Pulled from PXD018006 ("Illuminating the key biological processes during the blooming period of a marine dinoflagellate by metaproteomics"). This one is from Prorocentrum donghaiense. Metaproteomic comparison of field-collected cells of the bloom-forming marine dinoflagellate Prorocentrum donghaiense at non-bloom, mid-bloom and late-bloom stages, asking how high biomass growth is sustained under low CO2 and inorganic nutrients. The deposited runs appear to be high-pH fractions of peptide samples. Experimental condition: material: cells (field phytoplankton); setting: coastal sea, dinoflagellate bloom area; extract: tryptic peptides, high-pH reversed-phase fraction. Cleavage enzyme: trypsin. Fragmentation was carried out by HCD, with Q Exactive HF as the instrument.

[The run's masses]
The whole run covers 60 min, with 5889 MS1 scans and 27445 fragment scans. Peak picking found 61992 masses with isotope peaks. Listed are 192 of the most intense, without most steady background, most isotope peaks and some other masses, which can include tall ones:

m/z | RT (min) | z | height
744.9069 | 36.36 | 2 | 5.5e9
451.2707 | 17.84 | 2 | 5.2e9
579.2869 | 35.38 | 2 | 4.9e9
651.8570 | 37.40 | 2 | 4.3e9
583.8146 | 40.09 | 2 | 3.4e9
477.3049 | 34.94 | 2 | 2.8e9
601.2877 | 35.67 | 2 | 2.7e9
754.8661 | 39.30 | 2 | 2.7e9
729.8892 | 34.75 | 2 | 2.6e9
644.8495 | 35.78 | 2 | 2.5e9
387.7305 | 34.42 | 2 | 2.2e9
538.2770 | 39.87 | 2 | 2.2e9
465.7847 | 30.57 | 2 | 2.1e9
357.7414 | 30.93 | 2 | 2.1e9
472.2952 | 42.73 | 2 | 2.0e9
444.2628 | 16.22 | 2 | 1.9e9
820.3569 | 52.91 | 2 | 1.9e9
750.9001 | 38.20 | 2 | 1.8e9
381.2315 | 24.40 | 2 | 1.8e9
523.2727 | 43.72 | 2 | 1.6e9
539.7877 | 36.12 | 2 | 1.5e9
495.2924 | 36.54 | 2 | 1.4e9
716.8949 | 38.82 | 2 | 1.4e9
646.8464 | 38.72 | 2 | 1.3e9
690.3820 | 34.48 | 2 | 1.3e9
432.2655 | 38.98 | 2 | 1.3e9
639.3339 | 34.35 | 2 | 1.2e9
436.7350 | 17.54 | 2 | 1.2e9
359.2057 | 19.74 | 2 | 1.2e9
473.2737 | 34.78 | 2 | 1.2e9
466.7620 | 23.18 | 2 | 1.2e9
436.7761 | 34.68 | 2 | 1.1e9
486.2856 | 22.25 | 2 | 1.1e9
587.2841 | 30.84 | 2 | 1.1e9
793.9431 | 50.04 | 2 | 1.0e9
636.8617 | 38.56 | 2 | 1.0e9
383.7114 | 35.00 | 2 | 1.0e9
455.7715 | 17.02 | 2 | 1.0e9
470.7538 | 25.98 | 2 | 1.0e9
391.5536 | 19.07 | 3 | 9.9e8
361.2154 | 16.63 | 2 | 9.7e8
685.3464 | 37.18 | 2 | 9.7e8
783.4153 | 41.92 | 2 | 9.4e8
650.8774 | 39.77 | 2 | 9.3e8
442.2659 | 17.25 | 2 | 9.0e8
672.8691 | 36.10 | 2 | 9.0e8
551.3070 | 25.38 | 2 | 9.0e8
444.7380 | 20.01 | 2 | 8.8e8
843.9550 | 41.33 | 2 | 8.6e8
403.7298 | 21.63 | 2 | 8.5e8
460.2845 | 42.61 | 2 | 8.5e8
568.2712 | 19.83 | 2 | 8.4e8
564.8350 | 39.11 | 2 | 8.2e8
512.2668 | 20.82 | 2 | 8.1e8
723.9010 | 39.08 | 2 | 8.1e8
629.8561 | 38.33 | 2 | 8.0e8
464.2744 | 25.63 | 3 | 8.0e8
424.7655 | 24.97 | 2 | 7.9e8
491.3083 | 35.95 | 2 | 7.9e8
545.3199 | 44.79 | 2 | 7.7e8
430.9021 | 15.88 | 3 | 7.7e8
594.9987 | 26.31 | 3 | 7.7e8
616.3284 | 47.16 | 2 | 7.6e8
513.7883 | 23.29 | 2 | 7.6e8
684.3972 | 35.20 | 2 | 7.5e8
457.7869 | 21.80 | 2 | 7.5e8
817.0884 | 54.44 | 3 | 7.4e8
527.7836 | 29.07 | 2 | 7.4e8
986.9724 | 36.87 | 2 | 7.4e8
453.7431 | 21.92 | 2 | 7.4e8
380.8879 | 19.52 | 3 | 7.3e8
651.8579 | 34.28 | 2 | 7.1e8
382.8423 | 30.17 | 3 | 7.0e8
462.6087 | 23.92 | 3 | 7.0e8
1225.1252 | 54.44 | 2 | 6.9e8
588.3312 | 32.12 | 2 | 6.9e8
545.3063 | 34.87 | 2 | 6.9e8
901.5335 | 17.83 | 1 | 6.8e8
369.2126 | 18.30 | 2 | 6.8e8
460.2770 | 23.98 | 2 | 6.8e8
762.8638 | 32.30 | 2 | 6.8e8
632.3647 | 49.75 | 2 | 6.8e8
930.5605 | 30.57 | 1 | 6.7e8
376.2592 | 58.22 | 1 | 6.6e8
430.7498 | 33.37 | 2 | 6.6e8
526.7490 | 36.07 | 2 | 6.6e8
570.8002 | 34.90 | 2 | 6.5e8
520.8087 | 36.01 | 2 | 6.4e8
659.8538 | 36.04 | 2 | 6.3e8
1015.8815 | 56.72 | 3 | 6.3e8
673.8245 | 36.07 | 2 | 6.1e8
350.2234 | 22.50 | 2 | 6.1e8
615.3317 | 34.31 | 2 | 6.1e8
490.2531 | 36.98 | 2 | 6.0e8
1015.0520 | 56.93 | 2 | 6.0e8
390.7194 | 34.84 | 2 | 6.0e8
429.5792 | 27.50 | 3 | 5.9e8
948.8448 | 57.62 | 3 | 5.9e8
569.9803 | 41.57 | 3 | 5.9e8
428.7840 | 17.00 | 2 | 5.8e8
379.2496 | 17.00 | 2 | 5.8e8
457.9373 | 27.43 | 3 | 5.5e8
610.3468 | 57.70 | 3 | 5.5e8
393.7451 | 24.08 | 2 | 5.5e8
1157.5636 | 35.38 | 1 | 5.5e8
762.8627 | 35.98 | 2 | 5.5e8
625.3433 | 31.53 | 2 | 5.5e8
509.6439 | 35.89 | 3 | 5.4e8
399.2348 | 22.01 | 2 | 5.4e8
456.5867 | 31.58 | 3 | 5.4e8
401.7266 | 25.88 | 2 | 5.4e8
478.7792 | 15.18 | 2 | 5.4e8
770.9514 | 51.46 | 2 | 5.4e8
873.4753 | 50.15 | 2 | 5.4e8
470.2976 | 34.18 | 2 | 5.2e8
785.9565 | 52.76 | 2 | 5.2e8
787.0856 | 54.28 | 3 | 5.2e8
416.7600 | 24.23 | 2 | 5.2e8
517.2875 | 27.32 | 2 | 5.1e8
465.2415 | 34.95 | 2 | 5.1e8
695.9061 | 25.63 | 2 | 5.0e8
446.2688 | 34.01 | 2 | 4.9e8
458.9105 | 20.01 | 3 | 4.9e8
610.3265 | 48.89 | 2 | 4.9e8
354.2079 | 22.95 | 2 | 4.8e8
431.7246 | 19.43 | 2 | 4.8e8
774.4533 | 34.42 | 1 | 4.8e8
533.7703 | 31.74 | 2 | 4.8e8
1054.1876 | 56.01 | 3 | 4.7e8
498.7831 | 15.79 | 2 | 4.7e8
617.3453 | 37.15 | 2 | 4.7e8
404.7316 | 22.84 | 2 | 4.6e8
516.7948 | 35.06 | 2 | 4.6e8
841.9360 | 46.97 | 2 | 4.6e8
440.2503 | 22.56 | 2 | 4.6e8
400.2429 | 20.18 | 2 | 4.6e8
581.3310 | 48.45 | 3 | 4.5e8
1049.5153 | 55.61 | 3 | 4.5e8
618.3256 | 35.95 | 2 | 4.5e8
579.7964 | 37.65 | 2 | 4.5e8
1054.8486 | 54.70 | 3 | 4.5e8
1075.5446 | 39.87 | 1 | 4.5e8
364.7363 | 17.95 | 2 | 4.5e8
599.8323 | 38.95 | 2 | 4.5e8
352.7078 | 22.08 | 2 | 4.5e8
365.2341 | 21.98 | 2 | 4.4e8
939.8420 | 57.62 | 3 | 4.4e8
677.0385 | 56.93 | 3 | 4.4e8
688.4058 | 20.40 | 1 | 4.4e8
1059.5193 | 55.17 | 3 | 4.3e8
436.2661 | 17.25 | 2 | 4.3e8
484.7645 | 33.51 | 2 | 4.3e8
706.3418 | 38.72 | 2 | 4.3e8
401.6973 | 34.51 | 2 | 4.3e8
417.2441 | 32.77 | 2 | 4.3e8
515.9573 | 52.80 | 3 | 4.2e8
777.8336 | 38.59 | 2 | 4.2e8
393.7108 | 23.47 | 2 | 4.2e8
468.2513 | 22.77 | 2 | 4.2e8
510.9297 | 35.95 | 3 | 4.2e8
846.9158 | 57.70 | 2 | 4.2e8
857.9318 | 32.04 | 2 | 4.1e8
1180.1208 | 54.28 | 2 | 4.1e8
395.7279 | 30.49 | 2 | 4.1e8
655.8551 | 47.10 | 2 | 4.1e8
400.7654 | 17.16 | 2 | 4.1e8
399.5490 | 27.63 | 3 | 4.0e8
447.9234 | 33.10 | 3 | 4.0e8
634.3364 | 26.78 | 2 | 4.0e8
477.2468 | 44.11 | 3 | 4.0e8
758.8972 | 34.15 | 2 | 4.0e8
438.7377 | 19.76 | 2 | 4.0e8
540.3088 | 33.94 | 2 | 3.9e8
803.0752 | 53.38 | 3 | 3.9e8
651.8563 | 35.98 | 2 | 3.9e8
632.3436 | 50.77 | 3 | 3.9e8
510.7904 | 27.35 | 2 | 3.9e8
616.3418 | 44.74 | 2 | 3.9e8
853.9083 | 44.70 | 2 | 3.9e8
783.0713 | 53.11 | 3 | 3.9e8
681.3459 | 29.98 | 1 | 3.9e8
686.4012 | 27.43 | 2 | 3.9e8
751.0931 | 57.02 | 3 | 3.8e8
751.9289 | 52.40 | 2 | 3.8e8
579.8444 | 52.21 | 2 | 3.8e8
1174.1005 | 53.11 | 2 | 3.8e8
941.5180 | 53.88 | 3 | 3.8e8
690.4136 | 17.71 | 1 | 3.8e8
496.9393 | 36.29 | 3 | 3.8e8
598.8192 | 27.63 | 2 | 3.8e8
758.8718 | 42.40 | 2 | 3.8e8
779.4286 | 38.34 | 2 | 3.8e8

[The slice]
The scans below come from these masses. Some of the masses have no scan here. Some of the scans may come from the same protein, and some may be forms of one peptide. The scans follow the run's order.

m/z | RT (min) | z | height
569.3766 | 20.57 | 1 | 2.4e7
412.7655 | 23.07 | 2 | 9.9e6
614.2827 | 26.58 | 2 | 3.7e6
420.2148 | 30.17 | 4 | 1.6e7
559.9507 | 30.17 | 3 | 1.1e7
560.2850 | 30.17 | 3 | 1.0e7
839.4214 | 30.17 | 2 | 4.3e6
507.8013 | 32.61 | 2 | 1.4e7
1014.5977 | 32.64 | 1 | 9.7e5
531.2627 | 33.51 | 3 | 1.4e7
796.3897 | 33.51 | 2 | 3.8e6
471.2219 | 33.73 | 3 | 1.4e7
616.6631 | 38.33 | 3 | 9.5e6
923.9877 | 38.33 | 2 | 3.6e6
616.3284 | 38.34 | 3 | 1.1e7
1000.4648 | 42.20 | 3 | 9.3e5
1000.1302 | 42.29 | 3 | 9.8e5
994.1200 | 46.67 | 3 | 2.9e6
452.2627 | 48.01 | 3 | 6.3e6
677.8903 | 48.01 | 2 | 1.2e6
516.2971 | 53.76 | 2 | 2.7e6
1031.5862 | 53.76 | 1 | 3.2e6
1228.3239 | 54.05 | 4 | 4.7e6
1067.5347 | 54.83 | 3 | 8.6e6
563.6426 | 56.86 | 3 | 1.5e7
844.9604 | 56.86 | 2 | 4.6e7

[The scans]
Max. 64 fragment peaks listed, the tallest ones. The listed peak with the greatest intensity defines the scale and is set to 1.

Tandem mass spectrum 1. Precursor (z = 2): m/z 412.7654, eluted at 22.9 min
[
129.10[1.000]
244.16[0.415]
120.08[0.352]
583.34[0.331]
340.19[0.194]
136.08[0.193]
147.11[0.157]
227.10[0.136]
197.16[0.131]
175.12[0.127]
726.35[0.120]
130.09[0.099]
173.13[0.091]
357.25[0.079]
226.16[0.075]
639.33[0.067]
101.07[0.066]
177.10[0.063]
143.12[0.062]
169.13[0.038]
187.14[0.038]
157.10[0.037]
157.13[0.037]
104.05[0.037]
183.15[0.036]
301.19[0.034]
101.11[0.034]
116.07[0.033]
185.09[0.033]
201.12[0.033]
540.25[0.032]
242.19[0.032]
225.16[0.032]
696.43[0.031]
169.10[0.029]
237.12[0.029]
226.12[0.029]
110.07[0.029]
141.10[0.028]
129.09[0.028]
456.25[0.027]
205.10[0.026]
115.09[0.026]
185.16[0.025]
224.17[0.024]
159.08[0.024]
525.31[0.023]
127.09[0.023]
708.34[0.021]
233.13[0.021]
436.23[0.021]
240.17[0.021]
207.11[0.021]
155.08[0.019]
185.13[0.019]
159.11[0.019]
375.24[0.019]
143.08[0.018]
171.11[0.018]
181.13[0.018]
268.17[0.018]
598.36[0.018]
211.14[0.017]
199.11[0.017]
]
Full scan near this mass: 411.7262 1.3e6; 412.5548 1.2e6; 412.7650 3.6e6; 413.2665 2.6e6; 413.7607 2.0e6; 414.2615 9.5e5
Peak labels: 101.11 = a1; 129.10 = y1-18; 130.09 = y1-17; 147.11 = y1; 224.17 = b2-18; 225.16 = b2-17; 226.16 = y2-18; 242.19 = b2; 244.16 = y2; 340.19 = internal LPE; 357.25 = y3; 583.34 = y5; 696.43 = y6
Top candidate: KLPELPK
Chance of being right: 95%
Protein: methionine synthase (PCOR1329_LOCUS63264, A0ABN9W1V3, Prorocentrum cordatum)

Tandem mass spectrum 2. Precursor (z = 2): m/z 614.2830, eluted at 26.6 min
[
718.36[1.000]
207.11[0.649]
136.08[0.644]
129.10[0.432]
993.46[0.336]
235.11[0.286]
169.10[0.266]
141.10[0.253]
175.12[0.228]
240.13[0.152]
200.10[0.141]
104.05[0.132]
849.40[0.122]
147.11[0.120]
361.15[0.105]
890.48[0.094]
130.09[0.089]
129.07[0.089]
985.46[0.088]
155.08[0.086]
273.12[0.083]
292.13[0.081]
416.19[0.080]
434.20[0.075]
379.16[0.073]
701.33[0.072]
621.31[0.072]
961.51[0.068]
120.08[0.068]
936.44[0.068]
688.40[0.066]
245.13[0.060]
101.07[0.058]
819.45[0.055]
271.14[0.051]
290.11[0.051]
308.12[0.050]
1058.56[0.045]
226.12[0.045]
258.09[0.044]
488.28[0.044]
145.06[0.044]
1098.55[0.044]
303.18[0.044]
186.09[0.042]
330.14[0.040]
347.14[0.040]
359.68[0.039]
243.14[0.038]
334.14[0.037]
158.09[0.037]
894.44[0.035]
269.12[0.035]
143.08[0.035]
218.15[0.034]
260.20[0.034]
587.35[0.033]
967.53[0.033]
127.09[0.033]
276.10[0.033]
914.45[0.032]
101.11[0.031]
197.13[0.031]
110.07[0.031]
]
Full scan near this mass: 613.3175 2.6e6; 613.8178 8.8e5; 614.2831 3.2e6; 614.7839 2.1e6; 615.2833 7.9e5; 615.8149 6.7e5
Peak labels: 101.07 = imm Q; 104.05 = imm M; 120.08 = imm F; 127.09 = internal PG-28; 136.08 = imm Y; 145.06 = internal GS; 155.08 = internal PG; 158.09 = y1-17; 175.12 = y1; 207.11 = a2; 235.11 = b2; 258.09 = internal GSM-18; 269.12 = internal PGN; 276.10 = internal GSM; 290.11 = internal YGS-18; 292.13 = b3; 303.18 = y2; 308.12 = internal YGS; 359.68 = y6^2; 361.15 = b4-18; 379.16 = b4; 416.19 = internal PGNF; 621.31 = y5; 701.33 = y6-17; 718.36 = y6; 849.40 = y7; 936.44 = y8; 993.46 = y9
Top candidate: AYGSMPGNFQR
Chance of being right: 99%
Protein: Uncharacterized protein (PCOR1329_LOCUS2652, A0ABN9PG05, Prorocentrum cordatum)

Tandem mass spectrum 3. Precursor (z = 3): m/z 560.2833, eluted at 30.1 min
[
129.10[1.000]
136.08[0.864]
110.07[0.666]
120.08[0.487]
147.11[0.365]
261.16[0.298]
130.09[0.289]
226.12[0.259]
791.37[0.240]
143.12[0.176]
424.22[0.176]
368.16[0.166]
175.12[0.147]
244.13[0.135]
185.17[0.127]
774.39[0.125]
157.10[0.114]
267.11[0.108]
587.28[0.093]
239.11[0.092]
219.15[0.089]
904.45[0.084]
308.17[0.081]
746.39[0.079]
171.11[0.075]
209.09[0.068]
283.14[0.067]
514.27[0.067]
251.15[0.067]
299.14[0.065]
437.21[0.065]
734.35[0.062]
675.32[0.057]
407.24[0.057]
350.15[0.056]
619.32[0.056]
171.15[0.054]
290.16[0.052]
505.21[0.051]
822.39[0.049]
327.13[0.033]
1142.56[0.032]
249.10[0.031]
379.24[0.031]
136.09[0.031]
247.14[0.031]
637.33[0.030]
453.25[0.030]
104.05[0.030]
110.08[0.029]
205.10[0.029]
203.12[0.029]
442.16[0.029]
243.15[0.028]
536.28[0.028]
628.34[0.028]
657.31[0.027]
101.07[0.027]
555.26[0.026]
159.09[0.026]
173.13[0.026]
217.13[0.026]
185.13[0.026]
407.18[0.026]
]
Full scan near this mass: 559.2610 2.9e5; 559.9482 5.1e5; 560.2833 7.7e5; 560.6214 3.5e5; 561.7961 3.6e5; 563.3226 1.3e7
Peak labels: 110.07 = imm H; 120.08 = imm F; 129.10 = a2; 130.09 = y1-17; 136.08 = imm Y; 143.12 = internal GI-28; 147.11 = y1; 157.10 = b2; 171.11 = internal GI; 205.10 = internal GF; 239.11 = internal TH; 243.15 = y2-18; 244.13 = y2-17; 249.10 = internal HE-18; 251.15 = internal IH; 261.16 = y2; 267.11 = internal HE; 299.14 = internal YY-28; 308.17 = internal GIH; 327.13 = internal YY; 350.15 = internal HET-18; 368.16 = internal HET; 379.24 = a4; 407.24 = b4; 424.22 = y3; 437.21 = internal GIHE; 505.21 = internal HETH; 536.28 = b5; 587.28 = y4; 619.32 = b6-18; 637.33 = b6; 734.35 = y5; 746.39 = a7; 774.39 = b7; 791.37 = y6; 904.45 = y7; 1142.56 = y9
Top candidate: VGIHETHLGFYYNK picked at isotope +1
Chance of being right: 99%
Protein: Uncharacterized protein (PCOR1329_LOCUS3258, A0ABN9PJQ4, Prorocentrum cordatum)

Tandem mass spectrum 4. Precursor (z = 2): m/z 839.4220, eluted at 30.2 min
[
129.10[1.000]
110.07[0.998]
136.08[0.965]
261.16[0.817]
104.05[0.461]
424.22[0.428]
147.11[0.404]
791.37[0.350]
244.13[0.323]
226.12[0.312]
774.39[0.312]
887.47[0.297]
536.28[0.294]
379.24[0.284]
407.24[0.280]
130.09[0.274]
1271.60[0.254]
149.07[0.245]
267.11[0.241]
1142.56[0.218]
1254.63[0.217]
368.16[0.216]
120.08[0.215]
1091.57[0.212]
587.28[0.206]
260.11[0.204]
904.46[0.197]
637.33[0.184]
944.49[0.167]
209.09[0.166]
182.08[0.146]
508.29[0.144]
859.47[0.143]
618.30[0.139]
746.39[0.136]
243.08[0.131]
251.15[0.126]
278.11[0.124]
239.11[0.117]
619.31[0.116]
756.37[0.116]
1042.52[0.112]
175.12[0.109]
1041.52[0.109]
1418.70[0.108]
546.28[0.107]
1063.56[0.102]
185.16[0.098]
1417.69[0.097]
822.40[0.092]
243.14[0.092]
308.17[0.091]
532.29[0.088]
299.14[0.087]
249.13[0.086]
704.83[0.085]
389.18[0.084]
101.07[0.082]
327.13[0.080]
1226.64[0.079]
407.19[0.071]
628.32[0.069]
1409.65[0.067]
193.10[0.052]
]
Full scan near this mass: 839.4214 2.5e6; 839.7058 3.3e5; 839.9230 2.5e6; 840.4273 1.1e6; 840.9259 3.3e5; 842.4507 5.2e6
Peak labels: 110.07 = imm H; 120.08 = imm F; 129.10 = a2; 130.09 = y1-17; 136.08 = imm Y; 147.11 = y1; 239.11 = internal TH; 243.14 = y2-18; 244.13 = y2-17; 251.15 = internal IH; 261.16 = y2; 267.11 = internal HE; 278.11 = internal YN; 299.14 = internal YY-28; 308.17 = internal GIH; 327.13 = internal YY; 368.16 = internal HET; 379.24 = a4; 407.19 = y3-17; 407.24 = b4; 424.22 = y3; 508.29 = a5; 536.28 = b5; 546.28 = b10^2; 587.28 = y4; 619.31 = b6-18; 637.33 = b6; 704.83 = y11^2; 746.39 = a7; 756.37 = b7-18; 774.39 = b7; 791.37 = y6; 859.47 = a8; 887.47 = b8; 904.46 = y7; 944.49 = b9; 1041.52 = y8; 1042.52 = y8 isotope; 1063.56 = a10; 1091.57 = b10; 1142.56 = y9; 1254.63 = b11; 1271.60 = y10; 1417.69 = b12; 1418.70 = b12 isotope
Top candidate: VGIHETHLGFYYNK
Chance of being right: 99%
Protein: Uncharacterized protein (PCOR1329_LOCUS3258, A0ABN9PJQ4, Prorocentrum cordatum)

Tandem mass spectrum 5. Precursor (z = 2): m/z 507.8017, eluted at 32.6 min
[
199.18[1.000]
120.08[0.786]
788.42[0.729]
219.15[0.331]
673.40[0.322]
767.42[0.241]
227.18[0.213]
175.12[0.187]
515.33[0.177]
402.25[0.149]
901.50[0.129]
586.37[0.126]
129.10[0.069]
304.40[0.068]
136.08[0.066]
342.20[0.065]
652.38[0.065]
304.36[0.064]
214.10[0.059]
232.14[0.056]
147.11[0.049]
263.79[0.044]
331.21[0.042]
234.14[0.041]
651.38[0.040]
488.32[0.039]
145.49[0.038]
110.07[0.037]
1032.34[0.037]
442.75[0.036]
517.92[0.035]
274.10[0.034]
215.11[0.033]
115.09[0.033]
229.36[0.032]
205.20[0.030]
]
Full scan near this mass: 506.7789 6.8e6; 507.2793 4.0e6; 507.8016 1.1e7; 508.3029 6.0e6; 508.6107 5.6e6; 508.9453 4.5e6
Peak labels: 175.12 = y1; 199.18 = a2; 227.18 = b2; 232.14 = y2; 331.21 = y3; 342.20 = b3; 402.25 = y4; 442.75 = y9-17^2; 515.33 = y5; 586.37 = y6; 673.40 = y7; 788.42 = y8; 901.50 = y9
Top candidate: LLDSALAVGR
Chance of being right: 99%
Protein: Fe2OG dioxygenase domain-containing protein (PCOR1329_LOCUS30061, A0ABN9SJC2, Prorocentrum cordatum)

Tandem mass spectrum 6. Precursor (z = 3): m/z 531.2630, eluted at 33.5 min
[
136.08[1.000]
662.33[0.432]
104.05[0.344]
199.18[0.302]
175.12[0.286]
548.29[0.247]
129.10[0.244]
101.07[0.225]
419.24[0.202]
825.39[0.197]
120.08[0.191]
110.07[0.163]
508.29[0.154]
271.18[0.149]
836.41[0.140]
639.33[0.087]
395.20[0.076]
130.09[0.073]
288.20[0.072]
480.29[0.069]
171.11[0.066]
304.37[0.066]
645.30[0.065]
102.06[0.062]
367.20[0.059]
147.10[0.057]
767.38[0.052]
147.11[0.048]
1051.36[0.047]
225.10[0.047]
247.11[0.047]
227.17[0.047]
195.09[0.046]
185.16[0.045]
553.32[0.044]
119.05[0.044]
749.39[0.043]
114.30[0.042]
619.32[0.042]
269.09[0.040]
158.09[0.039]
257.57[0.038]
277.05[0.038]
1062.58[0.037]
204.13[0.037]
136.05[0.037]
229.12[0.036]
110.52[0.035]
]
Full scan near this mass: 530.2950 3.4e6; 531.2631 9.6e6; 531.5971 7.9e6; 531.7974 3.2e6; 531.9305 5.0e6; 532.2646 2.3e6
Peak labels: 101.07 = imm Q; 102.06 = imm E; 104.05 = imm M; 110.07 = imm H; 136.08 = imm Y; 158.09 = y1-17; 171.11 = internal GI; 175.12 = y1; 195.09 = internal HG; 225.10 = internal SH; 271.18 = y2-17; 288.20 = y2; 395.20 = b4; 419.24 = y3; 480.29 = a5; 508.29 = b5; 548.29 = y4; 639.33 = b6; 645.30 = y5-17; 662.33 = y5; 767.38 = b7; 825.39 = y6
Top candidate: LSHGIMQYNEMLR
Chance of being right: 99%
Protein: GS catalytic domain-containing protein (PCOR1329_LOCUS38580, A0ABN9TFA4, Prorocentrum cordatum)

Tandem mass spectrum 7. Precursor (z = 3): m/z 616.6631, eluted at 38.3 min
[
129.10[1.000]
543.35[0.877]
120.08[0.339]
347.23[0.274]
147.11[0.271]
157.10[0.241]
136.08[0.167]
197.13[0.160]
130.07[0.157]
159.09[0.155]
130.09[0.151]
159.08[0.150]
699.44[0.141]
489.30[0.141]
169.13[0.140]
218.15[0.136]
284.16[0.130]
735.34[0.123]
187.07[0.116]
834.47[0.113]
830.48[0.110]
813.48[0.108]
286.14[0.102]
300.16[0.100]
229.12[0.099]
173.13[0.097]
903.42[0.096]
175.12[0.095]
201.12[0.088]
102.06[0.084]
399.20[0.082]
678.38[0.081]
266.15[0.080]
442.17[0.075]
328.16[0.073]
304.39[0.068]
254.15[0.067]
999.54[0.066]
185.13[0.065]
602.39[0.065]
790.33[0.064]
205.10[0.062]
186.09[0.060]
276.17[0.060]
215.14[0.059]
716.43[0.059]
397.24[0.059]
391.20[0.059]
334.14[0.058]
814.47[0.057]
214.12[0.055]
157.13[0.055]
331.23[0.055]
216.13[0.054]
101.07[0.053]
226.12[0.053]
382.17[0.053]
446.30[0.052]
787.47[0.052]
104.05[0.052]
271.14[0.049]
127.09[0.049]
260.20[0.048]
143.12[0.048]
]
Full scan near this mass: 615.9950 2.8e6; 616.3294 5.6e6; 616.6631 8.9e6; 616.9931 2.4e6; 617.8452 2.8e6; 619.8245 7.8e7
Peak labels: 120.08 = imm F; 129.10 = y1-18; 130.09 = y1-17; 147.11 = y1; 159.09 = imm W; 215.14 = y4-17^2; 254.15 = internal GVP; 260.20 = y2; 266.15 = internal PVS-18; 271.14 = internal NGV; 276.17 = b2; 284.16 = internal PVS; 300.16 = internal AID; 347.23 = y3; 391.20 = b3; 397.24 = internal PVSL; 446.30 = y4; 543.35 = y5; 699.44 = y7; 735.34 = b6; 813.48 = y8; 999.54 = y10
Top candidate: FKDWSAIDANGVPVSLK picked at isotope +1
Chance of being right: 99%
Protein: methionine synthase (PCOR1329_LOCUS63264, A0ABN9W1V3, Prorocentrum cordatum)

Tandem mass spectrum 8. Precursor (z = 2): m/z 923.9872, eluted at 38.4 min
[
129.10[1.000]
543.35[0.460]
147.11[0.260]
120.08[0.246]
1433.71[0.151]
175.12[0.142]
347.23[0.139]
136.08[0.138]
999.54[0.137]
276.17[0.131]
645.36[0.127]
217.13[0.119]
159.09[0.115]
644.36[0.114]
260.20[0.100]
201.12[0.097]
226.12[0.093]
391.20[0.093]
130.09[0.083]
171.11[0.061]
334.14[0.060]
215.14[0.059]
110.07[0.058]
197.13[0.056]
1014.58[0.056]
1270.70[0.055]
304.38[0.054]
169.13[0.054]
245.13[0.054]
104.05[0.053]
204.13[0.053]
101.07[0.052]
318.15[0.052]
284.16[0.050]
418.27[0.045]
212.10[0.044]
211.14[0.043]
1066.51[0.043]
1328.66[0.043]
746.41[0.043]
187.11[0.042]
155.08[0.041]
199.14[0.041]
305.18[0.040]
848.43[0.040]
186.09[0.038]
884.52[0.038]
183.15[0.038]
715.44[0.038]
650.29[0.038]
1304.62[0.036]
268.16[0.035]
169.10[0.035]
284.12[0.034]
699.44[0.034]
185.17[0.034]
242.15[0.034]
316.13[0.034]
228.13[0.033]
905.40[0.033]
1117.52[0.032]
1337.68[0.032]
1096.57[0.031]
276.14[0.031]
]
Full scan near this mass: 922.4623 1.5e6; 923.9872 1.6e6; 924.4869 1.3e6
Peak labels: 120.08 = imm F; 129.10 = y1-18; 130.09 = y1-17; 147.11 = y1; 159.09 = imm W; 260.20 = y2; 276.17 = b2; 284.16 = internal PVS; 347.23 = y3; 391.20 = b3; 543.35 = y5; 699.44 = y7; 848.43 = b7; 884.52 = y9; 999.54 = y10; 1270.70 = y13; 1304.62 = b12
Top candidate: FKDWSAIDANGVPVSLK
Chance of being right: 99%
Protein: methionine synthase (PCOR1329_LOCUS63264, A0ABN9W1V3, Prorocentrum cordatum)
Probably co-isolated: VSM[Oxidation]LATM[Oxidation]GYITPEITGK, charge 2, m/z 922.46; its peaks: 187.11 = b2; 204.13 = y2; 305.18 = y3; 334.14 = b3; 418.27 = y4; 644.36 = y6

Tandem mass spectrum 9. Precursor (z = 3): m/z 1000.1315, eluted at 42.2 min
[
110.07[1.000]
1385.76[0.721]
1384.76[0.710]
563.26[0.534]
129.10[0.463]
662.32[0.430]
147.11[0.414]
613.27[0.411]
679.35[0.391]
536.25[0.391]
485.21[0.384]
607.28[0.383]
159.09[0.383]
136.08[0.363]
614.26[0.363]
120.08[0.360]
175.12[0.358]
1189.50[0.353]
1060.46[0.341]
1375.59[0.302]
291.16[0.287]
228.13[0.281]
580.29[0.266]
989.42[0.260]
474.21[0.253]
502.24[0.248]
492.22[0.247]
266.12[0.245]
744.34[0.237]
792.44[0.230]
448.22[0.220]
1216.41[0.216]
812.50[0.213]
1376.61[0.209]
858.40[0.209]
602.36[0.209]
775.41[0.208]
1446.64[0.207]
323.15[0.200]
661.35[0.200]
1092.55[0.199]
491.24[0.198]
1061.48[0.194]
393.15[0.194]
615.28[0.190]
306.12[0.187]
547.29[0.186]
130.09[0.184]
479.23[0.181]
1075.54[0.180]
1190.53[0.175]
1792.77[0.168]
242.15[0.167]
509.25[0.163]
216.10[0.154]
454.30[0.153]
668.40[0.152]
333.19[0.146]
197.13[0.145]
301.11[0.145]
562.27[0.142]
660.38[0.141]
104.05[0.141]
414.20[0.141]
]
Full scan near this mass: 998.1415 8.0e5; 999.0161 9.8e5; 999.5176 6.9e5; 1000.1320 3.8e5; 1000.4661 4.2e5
Peak labels: 104.05 = imm M; 110.07 = imm H; 129.10 = y1-18; 130.09 = y1-17; 147.11 = y1; 159.09 = imm W; 216.10 = internal TGG; 242.15 = internal GAI; 266.12 = internal HAG; 291.16 = y3; 301.11 = internal GDGA; 306.12 = b3-17; 323.15 = b3; 393.15 = b4-17; 479.23 = y5; 491.24 = b5-18; 492.22 = b5-17; 509.25 = b5; 536.25 = y6; 562.27 = b6-18; 563.26 = b6-17; 580.29 = b6; 607.28 = y7; 661.35 = b7-18; 662.32 = b7-17; 679.35 = b7; 744.34 = y8; 775.41 = b8-17; 792.44 = b8; 858.40 = y9; 989.42 = y10; 1060.46 = y11; 1061.48 = b22-18^2; 1092.55 = b12; 1189.50 = y12; 1375.59 = y13; 1446.64 = y14; 1792.77 = y18
Top candidate: QGHSVAVIGDGAITGGMAWEAMNHAGGMGSK picked at isotope +1
Chance of being right: 99%
Protein: a variant or close relative of 1-deoxy-D-xylulose-5-phosphate synthase (PCOR1329_LOCUS10566, A0ABN9QF81, Prorocentrum cordatum)

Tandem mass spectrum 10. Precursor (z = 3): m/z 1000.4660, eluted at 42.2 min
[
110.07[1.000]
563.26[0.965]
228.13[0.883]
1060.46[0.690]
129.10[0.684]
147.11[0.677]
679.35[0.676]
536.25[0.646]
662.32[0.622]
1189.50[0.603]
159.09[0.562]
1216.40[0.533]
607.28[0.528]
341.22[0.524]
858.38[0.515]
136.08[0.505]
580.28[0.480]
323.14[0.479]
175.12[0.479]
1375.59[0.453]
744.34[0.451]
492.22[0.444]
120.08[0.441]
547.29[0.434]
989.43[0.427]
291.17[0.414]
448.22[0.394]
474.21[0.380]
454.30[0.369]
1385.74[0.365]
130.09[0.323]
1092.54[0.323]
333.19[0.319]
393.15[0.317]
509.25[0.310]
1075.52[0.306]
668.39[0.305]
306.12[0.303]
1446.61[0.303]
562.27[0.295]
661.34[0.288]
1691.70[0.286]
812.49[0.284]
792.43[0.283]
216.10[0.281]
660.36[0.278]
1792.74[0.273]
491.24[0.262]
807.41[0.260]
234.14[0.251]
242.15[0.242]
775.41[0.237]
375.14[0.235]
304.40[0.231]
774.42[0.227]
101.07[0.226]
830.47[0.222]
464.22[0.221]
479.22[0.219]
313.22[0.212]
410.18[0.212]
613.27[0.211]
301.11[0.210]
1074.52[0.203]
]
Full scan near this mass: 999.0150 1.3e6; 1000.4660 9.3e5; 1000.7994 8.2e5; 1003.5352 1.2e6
Peak labels: 101.07 = a1; 110.07 = imm H; 129.10 = y1-18; 130.09 = y1-17; 147.11 = y1; 159.09 = imm W; 216.10 = internal TGG; 234.14 = y2; 242.15 = internal GAI; 291.17 = y3; 301.11 = internal GDGA; 306.12 = b3-17; 323.14 = b3; 341.22 = internal AVIG; 393.15 = b4-17; 410.18 = b4; 479.22 = y5; 491.24 = b5-18; 492.22 = b5-17; 509.25 = b5; 536.25 = y6; 562.27 = b6-18; 563.26 = b6-17; 580.28 = b6; 607.28 = y7; 661.34 = b7-18; 662.32 = b7-17; 679.35 = b7; 744.34 = y8; 774.42 = b8-18; 775.41 = b8-17; 792.43 = b8; 858.38 = y9; 989.43 = y10; 1060.46 = y11; 1074.52 = b12-18; 1075.52 = b12-17; 1092.54 = b12; 1189.50 = y12; 1375.59 = y13; 1446.61 = y14; 1691.70 = y17; 1792.74 = y18
Top candidate: QGHSVAVIGDGAITGGMAWEAMNHAGGMGSK picked at isotope +2
Chance of being right: 99%
Protein: a variant or close relative of 1-deoxy-D-xylulose-5-phosphate synthase (PCOR1329_LOCUS10566, A0ABN9QF81, Prorocentrum cordatum)

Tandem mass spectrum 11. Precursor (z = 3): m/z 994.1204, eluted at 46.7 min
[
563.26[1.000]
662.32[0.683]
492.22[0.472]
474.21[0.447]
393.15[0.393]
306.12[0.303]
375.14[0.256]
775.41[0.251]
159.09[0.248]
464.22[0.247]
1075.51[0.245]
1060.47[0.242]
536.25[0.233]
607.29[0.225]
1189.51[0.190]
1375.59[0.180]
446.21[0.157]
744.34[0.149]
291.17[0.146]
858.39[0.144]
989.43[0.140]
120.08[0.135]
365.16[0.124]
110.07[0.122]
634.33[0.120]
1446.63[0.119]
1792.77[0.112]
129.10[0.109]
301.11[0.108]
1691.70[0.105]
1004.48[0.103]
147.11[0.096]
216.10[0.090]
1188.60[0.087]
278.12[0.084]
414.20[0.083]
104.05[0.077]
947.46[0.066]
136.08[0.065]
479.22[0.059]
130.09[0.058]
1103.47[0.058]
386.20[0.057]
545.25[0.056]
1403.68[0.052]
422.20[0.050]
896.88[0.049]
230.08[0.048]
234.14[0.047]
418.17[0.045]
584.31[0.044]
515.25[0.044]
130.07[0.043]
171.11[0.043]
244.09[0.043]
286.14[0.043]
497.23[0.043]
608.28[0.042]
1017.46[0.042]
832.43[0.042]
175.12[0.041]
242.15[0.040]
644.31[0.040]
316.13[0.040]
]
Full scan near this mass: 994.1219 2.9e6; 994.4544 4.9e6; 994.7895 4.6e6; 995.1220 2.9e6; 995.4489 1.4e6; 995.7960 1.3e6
Peak labels: 104.05 = imm M; 110.07 = imm H; 129.10 = y1-18; 130.09 = y1-17; 147.11 = y1; 159.09 = imm W; 171.11 = internal VA; 216.10 = internal TGG; 230.08 = internal GDG; 234.14 = y2; 242.15 = internal GAI; 244.09 = internal DGA; 278.12 = a3; 286.14 = internal IGD; 291.17 = y3; 301.11 = internal GDGA; 306.12 = b3; 316.13 = internal WE; 365.16 = a4; 375.14 = b4-18; 393.15 = b4; 422.20 = y4; 464.22 = a5; 474.21 = b5-18; 479.22 = y5; 492.22 = b5; 536.25 = y6; 545.25 = b6-18; 563.26 = b6; 607.29 = y7; 634.33 = a7; 644.31 = b7-18; 662.32 = b7; 744.34 = y8; 775.41 = b8; 832.43 = b9; 858.39 = y9; 896.88 = y18^2; 947.46 = b10; 989.43 = y10; 1004.48 = b11; 1017.46 = y21^2; 1060.47 = y11; 1075.51 = b12; 1103.47 = y23^2; 1188.60 = b13; 1189.51 = y12; 1375.59 = y13; 1403.68 = b16; 1446.63 = y14; 1691.70 = y17; 1792.77 = y18
Top candidate: [Gln->pyro-Glu]-QGHSVAVIGDGAITGGMAWEAMNHAGGMGSK
Chance of being right: 99%
Protein: a variant or close relative of 1-deoxy-D-xylulose-5-phosphate synthase (PCOR1329_LOCUS10566, A0ABN9QF81, Prorocentrum cordatum)

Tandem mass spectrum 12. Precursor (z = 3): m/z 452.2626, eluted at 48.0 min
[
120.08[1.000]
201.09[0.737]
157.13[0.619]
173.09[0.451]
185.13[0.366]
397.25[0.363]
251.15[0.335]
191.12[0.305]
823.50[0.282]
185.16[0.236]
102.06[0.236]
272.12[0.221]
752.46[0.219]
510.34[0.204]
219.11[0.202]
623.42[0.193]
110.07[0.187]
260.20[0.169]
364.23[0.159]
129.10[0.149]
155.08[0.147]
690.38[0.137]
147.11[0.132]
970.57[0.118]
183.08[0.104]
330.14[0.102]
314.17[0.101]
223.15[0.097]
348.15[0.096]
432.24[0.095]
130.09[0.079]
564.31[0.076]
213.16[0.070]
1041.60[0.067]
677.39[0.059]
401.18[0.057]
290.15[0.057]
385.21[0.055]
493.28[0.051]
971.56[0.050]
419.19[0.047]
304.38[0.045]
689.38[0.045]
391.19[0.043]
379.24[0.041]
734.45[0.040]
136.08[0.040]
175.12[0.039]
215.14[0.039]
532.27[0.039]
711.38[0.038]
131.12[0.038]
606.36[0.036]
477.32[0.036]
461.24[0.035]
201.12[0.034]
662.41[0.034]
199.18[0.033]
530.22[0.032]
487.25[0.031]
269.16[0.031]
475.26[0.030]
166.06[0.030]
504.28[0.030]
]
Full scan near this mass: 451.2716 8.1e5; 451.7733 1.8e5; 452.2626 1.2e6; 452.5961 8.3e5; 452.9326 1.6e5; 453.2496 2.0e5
Peak labels: 102.06 = imm E; 110.07 = imm H; 120.08 = imm F; 129.10 = y1-18; 130.09 = y1-17; 147.11 = y1; 157.13 = a2; 173.09 = internal AE-28; 183.08 = internal AE-18; 185.13 = b2; 191.12 = internal AF-28; 201.09 = internal AE; 219.11 = internal AF; 223.15 = internal IH-28; 251.15 = internal IH; 260.20 = y2; 272.12 = internal AEA; 290.15 = internal AFA; 314.17 = b3; 330.14 = internal EAF-18; 348.15 = internal EAF; 364.23 = internal LIH; 379.24 = y3-18; 385.21 = b4; 397.25 = y3; 419.19 = internal AEAF; 461.24 = internal FAEL; 477.32 = internal LIHL; 493.28 = internal ELIH; 504.28 = a5; 510.34 = y4; 532.27 = b5; 623.42 = y5; 734.45 = y6-18; 752.46 = y6; 823.50 = y7; 970.57 = y8; 1041.60 = y9
Top candidate: LAEAFAELIHLK
Chance of being right: 99%
Protein: a variant or close relative of methionine synthase (PCOR1329_LOCUS63264, A0ABN9W1V3, Prorocentrum cordatum)

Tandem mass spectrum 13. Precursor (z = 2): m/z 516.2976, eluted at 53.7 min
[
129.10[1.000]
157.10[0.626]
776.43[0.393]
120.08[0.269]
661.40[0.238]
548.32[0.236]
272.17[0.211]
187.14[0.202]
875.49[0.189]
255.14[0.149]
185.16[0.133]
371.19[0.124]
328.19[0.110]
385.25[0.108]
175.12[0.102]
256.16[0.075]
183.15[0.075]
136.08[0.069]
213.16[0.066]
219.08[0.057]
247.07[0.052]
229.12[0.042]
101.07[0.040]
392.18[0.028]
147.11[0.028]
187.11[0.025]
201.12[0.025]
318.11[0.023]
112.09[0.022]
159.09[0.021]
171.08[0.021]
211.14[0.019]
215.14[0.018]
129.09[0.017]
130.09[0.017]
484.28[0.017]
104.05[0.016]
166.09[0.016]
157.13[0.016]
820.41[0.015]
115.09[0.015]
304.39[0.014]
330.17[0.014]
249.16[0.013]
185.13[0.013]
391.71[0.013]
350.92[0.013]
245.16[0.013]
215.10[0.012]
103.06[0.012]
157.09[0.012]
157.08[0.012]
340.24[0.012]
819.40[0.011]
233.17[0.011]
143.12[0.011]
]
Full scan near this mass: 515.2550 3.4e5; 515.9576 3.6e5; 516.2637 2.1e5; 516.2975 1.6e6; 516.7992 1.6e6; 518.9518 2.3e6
Peak labels: 112.09 = imm R-17; 129.10 = a1; 136.08 = imm Y; 157.10 = b1; 175.12 = y1; 183.15 = internal IP-28; 187.11 = internal VD-28; 201.12 = internal DL-28; 211.14 = internal IP; 215.10 = internal VD; 229.12 = internal DL; 255.14 = y2-17; 256.16 = b2; 272.17 = y2; 328.19 = internal VDL; 371.19 = b3; 385.25 = y3; 392.18 = internal DLY; 484.28 = b4; 548.32 = y4; 661.40 = y5; 776.43 = y6; 875.49 = y7
Top candidate: [Carbamyl]-IVDLYIPR
Chance of being right: 90%
Protein: 40S ribosomal protein S21 (PCOR1329_LOCUS7195, A0ABN9Q2L2, Prorocentrum cordatum)

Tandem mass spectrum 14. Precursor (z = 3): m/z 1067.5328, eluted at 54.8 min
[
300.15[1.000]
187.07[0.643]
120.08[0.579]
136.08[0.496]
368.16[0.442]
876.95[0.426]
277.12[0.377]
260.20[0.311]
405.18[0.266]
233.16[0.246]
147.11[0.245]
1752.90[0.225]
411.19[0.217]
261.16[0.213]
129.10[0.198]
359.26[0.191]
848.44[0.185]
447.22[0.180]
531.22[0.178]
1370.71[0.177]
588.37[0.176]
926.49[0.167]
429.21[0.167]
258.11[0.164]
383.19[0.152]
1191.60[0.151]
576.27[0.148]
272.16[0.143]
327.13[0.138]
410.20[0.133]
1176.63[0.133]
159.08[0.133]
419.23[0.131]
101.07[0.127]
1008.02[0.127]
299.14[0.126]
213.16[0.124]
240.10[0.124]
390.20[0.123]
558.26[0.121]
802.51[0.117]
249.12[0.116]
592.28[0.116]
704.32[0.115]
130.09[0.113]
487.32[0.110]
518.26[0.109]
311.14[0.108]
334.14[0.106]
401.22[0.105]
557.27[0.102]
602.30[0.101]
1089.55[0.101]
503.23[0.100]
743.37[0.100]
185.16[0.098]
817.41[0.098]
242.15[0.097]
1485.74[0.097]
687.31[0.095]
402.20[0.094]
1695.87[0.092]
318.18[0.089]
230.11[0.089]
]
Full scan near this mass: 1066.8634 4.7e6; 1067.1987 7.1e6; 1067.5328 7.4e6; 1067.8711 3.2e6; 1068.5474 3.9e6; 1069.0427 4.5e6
Peak labels: 101.07 = imm Q; 120.08 = imm F; 129.10 = y1-18; 130.09 = y1-17; 136.08 = imm Y; 147.11 = y1; 159.08 = a2; 185.16 = internal VL-28; 187.07 = b2; 213.16 = internal VL; 230.11 = internal TQ; 233.16 = internal LF-28; 240.10 = internal EQ-18; 242.15 = internal QL; 249.12 = internal FE-28; 258.11 = internal EQ; 260.20 = y2; 261.16 = internal LF; 272.16 = a3; 277.12 = internal FE; 299.14 = internal YY-28; 300.15 = b3; 311.14 = internal FY; 318.18 = internal LGF; 327.13 = internal YY; 359.26 = y3; 368.16 = internal GFY; 383.19 = internal GPID; 390.20 = internal ELF; 405.18 = internal FEQ; 419.23 = a4; 429.21 = b4-18; 447.22 = b4; 487.32 = y4; 518.26 = internal LFEQ; 531.22 = internal GFYY; 558.26 = b5-18; 576.27 = b5; 588.37 = y5; 704.32 = b6; 743.37 = y13^2; 802.51 = y7; 817.41 = b7; 848.44 = y15^2; 876.95 = y16^2; 926.49 = y17^2; 1008.02 = y18^2; 1089.55 = y19^2; 1176.63 = y10; 1191.60 = y21^2; 1370.71 = y12; 1485.74 = y13; 1695.87 = y15; 1752.90 = y16
Top candidate: GELFEQLGFYYVGPIDGHNMETLTQVLK picked at isotope +2
Chance of being right: 99%
Protein: 1-deoxy-D-xylulose-5-phosphate synthase (PCOR1329_LOCUS10566, A0ABN9QF81, Prorocentrum cordatum)

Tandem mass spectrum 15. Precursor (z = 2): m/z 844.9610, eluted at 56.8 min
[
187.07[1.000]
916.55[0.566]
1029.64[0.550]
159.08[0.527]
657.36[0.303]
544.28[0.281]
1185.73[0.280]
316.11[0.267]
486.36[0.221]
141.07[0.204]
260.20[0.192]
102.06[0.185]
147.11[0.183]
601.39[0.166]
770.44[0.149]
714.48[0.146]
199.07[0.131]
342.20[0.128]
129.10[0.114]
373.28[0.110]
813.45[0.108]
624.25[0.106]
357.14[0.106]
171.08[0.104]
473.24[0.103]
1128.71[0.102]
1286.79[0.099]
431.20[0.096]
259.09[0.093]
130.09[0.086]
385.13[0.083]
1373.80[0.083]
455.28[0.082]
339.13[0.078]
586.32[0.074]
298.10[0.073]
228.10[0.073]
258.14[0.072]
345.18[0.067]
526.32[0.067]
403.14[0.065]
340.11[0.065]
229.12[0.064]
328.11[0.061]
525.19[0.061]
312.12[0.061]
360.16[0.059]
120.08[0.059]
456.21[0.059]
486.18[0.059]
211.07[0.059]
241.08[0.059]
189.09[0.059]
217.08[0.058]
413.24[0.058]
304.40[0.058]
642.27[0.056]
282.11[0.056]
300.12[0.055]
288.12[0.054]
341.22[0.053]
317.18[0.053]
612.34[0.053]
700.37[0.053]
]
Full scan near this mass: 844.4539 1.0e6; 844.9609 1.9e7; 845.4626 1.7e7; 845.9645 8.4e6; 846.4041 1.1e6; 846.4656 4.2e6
Peak labels: 102.06 = imm E; 129.10 = y1-18; 130.09 = y1-17; 147.11 = y1; 159.08 = a2; 171.08 = internal ST-18; 187.07 = b2; 189.09 = internal ST; 199.07 = internal ES-18; 217.08 = internal ES; 229.12 = internal ID; 241.08 = internal Q[Deamidated]E-18; 258.14 = internal TGV; 259.09 = internal Q[Deamidated]E; 260.20 = y2; 288.12 = a3; 298.10 = b3-18; 316.11 = b3; 341.22 = internal GVIA; 342.20 = internal IDL; 345.18 = internal STGV; 360.16 = internal MID; 373.28 = y3; 385.13 = b4-18; 403.14 = b4; 431.20 = internal AMID; 455.28 = internal IDLL; 473.24 = internal MIDL; 486.18 = b5-18; 486.36 = y4; 601.39 = y5; 642.27 = b7-18; 714.48 = y6; 916.55 = y8; 1029.64 = y9; 1128.71 = y10; 1185.73 = y11; 1286.79 = y12; 1373.80 = y13
Top candidate: GQ[Deamidated]ESTGVIAMIDLLIK
Chance of being right: 98%
Protein: Uncharacterized protein (PCOR1329_LOCUS66433, A0ABN9WDR3, Prorocentrum cordatum)

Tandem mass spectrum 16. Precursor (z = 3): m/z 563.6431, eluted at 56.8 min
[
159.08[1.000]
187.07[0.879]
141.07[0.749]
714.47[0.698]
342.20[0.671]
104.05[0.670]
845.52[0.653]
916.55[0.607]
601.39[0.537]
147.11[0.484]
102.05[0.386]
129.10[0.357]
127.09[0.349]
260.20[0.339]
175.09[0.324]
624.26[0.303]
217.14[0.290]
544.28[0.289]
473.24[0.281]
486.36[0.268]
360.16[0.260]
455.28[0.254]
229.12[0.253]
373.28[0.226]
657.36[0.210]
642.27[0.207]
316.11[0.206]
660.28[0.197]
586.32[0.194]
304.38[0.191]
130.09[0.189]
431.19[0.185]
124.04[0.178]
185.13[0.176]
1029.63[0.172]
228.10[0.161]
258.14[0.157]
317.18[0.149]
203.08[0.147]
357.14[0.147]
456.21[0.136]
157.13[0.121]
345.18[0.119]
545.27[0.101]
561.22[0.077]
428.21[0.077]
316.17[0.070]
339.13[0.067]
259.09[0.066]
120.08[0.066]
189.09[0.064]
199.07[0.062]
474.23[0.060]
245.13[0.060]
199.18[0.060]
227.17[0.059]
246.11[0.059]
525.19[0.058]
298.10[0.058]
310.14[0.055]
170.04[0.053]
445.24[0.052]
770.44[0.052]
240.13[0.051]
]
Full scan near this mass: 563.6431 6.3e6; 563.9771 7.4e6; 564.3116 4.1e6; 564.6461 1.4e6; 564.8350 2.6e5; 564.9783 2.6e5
The same neutral mass as scan 15, at another charge and at about the same time. Recurring here: that scan's y1, y2, y3, y4, y5, y6, y8 and y9.
Peak labels: 102.05 = imm E; 104.05 = imm M; 129.10 = y1-18; 130.09 = y1-17; 147.11 = y1; 157.13 = internal IA-28; 159.08 = a2; 170.04 = b2-17; 175.09 = internal AM-28; 185.13 = internal IA; 187.07 = b2; 189.09 = internal ST; 199.18 = internal LL-28; 203.08 = internal AM; 217.14 = internal MI-28; 227.17 = internal LL; 228.10 = internal STG-18; 229.12 = internal ID; 240.13 = internal TGV-18; 245.13 = internal MI; 246.11 = internal STG; 258.14 = internal TGV; 259.09 = internal Q[Deamidated]E; 260.20 = y2; 298.10 = b3-18; 316.11 = b3; 316.17 = internal IAM; 342.20 = internal IDL; 345.18 = internal STGV; 360.16 = internal MID; 373.28 = y3; 431.19 = internal AMID; 455.28 = internal IDLL; 473.24 = internal MIDL; 486.36 = y4; 561.22 = b6; 601.39 = y5; 642.27 = b7-18; 660.28 = b7; 714.47 = y6; 845.52 = y7; 916.55 = y8; 1029.63 = y9
Top candidate: GQ[Deamidated]ESTGVIAMIDLLIK
Chance of being right: 95%
Protein: Uncharacterized protein (PCOR1329_LOCUS66433, A0ABN9WDR3, Prorocentrum cordatum)

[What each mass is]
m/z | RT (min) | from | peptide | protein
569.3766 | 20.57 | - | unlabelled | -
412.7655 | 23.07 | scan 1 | KLPELPK | methionine synthase (A0ABN9W1V3)
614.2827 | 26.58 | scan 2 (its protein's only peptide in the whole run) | AYGSMPGNFQR | Uncharacterized protein (A0ABN9PG05) (rests on one peptide)
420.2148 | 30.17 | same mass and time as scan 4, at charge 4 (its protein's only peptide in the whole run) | VGIHETHLGFYYNK | Uncharacterized protein (A0ABN9PJQ4) (rests on one peptide)
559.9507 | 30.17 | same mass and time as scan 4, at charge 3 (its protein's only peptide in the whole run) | VGIHETHLGFYYNK | Uncharacterized protein (A0ABN9PJQ4) (rests on one peptide)
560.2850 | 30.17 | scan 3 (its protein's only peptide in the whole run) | VGIHETHLGFYYNK picked at isotope +1 | Uncharacterized protein (A0ABN9PJQ4) (rests on one peptide)
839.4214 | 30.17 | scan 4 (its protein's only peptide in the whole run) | VGIHETHLGFYYNK | Uncharacterized protein (A0ABN9PJQ4) (rests on one peptide)
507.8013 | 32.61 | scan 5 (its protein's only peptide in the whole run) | LLDSALAVGR | Fe2OG dioxygenase domain-containing protein (A0ABN9SJC2) (rests on one peptide)
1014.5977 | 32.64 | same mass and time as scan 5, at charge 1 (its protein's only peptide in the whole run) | LLDSALAVGR | Fe2OG dioxygenase domain-containing protein (A0ABN9SJC2) (rests on one peptide)
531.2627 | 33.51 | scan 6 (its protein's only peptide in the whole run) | LSHGIMQYNEMLR | GS catalytic domain-containing protein (A0ABN9TFA4) (rests on one peptide)
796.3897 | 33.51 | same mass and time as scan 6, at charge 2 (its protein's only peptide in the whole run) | LSHGIMQYNEMLR | GS catalytic domain-containing protein (A0ABN9TFA4) (rests on one peptide)
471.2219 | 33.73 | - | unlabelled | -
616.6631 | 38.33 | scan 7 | FKDWSAIDANGVPVSLK picked at isotope +1 | methionine synthase (A0ABN9W1V3)
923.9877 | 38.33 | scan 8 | FKDWSAIDANGVPVSLK | methionine synthase (A0ABN9W1V3)
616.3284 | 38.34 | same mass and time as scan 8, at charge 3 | FKDWSAIDANGVPVSLK | methionine synthase (A0ABN9W1V3)
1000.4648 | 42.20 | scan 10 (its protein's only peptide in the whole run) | QGHSVAVIGDGAITGGMAWEAMNHAGGMGSK picked at isotope +2 | a variant or close relative of 1-deoxy-D-xylulose-5-phosphate synthase (A0ABN9QF81) (rests on one peptide)
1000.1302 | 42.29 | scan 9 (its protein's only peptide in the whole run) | QGHSVAVIGDGAITGGMAWEAMNHAGGMGSK picked at isotope +1 | a variant or close relative of 1-deoxy-D-xylulose-5-phosphate synthase (A0ABN9QF81) (rests on one peptide)
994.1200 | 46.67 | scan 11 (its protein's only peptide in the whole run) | [Gln->pyro-Glu]-QGHSVAVIGDGAITGGMAWEAMNHAGGMGSK | a variant or close relative of 1-deoxy-D-xylulose-5-phosphate synthase (A0ABN9QF81) (rests on one peptide)
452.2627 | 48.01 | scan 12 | LAEAFAELIHLK | a variant or close relative of methionine synthase (A0ABN9W1V3)
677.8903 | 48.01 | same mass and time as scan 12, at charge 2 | LAEAFAELIHLK | a variant or close relative of methionine synthase (A0ABN9W1V3)
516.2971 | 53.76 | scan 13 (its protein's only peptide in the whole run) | [Carbamyl]-IVDLYIPR | 40S ribosomal protein S21 (A0ABN9Q2L2) (rests on one peptide)
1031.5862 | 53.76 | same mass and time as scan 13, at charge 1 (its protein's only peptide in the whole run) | [Carbamyl]-IVDLYIPR | 40S ribosomal protein S21 (A0ABN9Q2L2) (rests on one peptide)
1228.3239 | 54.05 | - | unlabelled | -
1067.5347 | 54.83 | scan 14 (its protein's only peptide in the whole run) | GELFEQLGFYYVGPIDGHNMETLTQVLK picked at isotope +2 | 1-deoxy-D-xylulose-5-phosphate synthase (A0ABN9QF81) (rests on one peptide)
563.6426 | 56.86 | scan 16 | GQ[Deamidated]ESTGVIAMIDLLIK | Uncharacterized protein (A0ABN9WDR3)
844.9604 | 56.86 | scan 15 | GQ[Deamidated]ESTGVIAMIDLLIK | Uncharacterized protein (A0ABN9WDR3)

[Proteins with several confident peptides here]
- Scans 1, 7, 8 and 12: 3 peptides of methionine synthase (PCOR1329_LOCUS63264, A0ABN9W1V3, Prorocentrum cordatum) or of its close relatives.
- Scans 9, 10, 11 and 14: 2 peptides of 1-deoxy-D-xylulose-5-phosphate synthase (PCOR1329_LOCUS10566, A0ABN9QF81, Prorocentrum cordatum) or of its close relatives.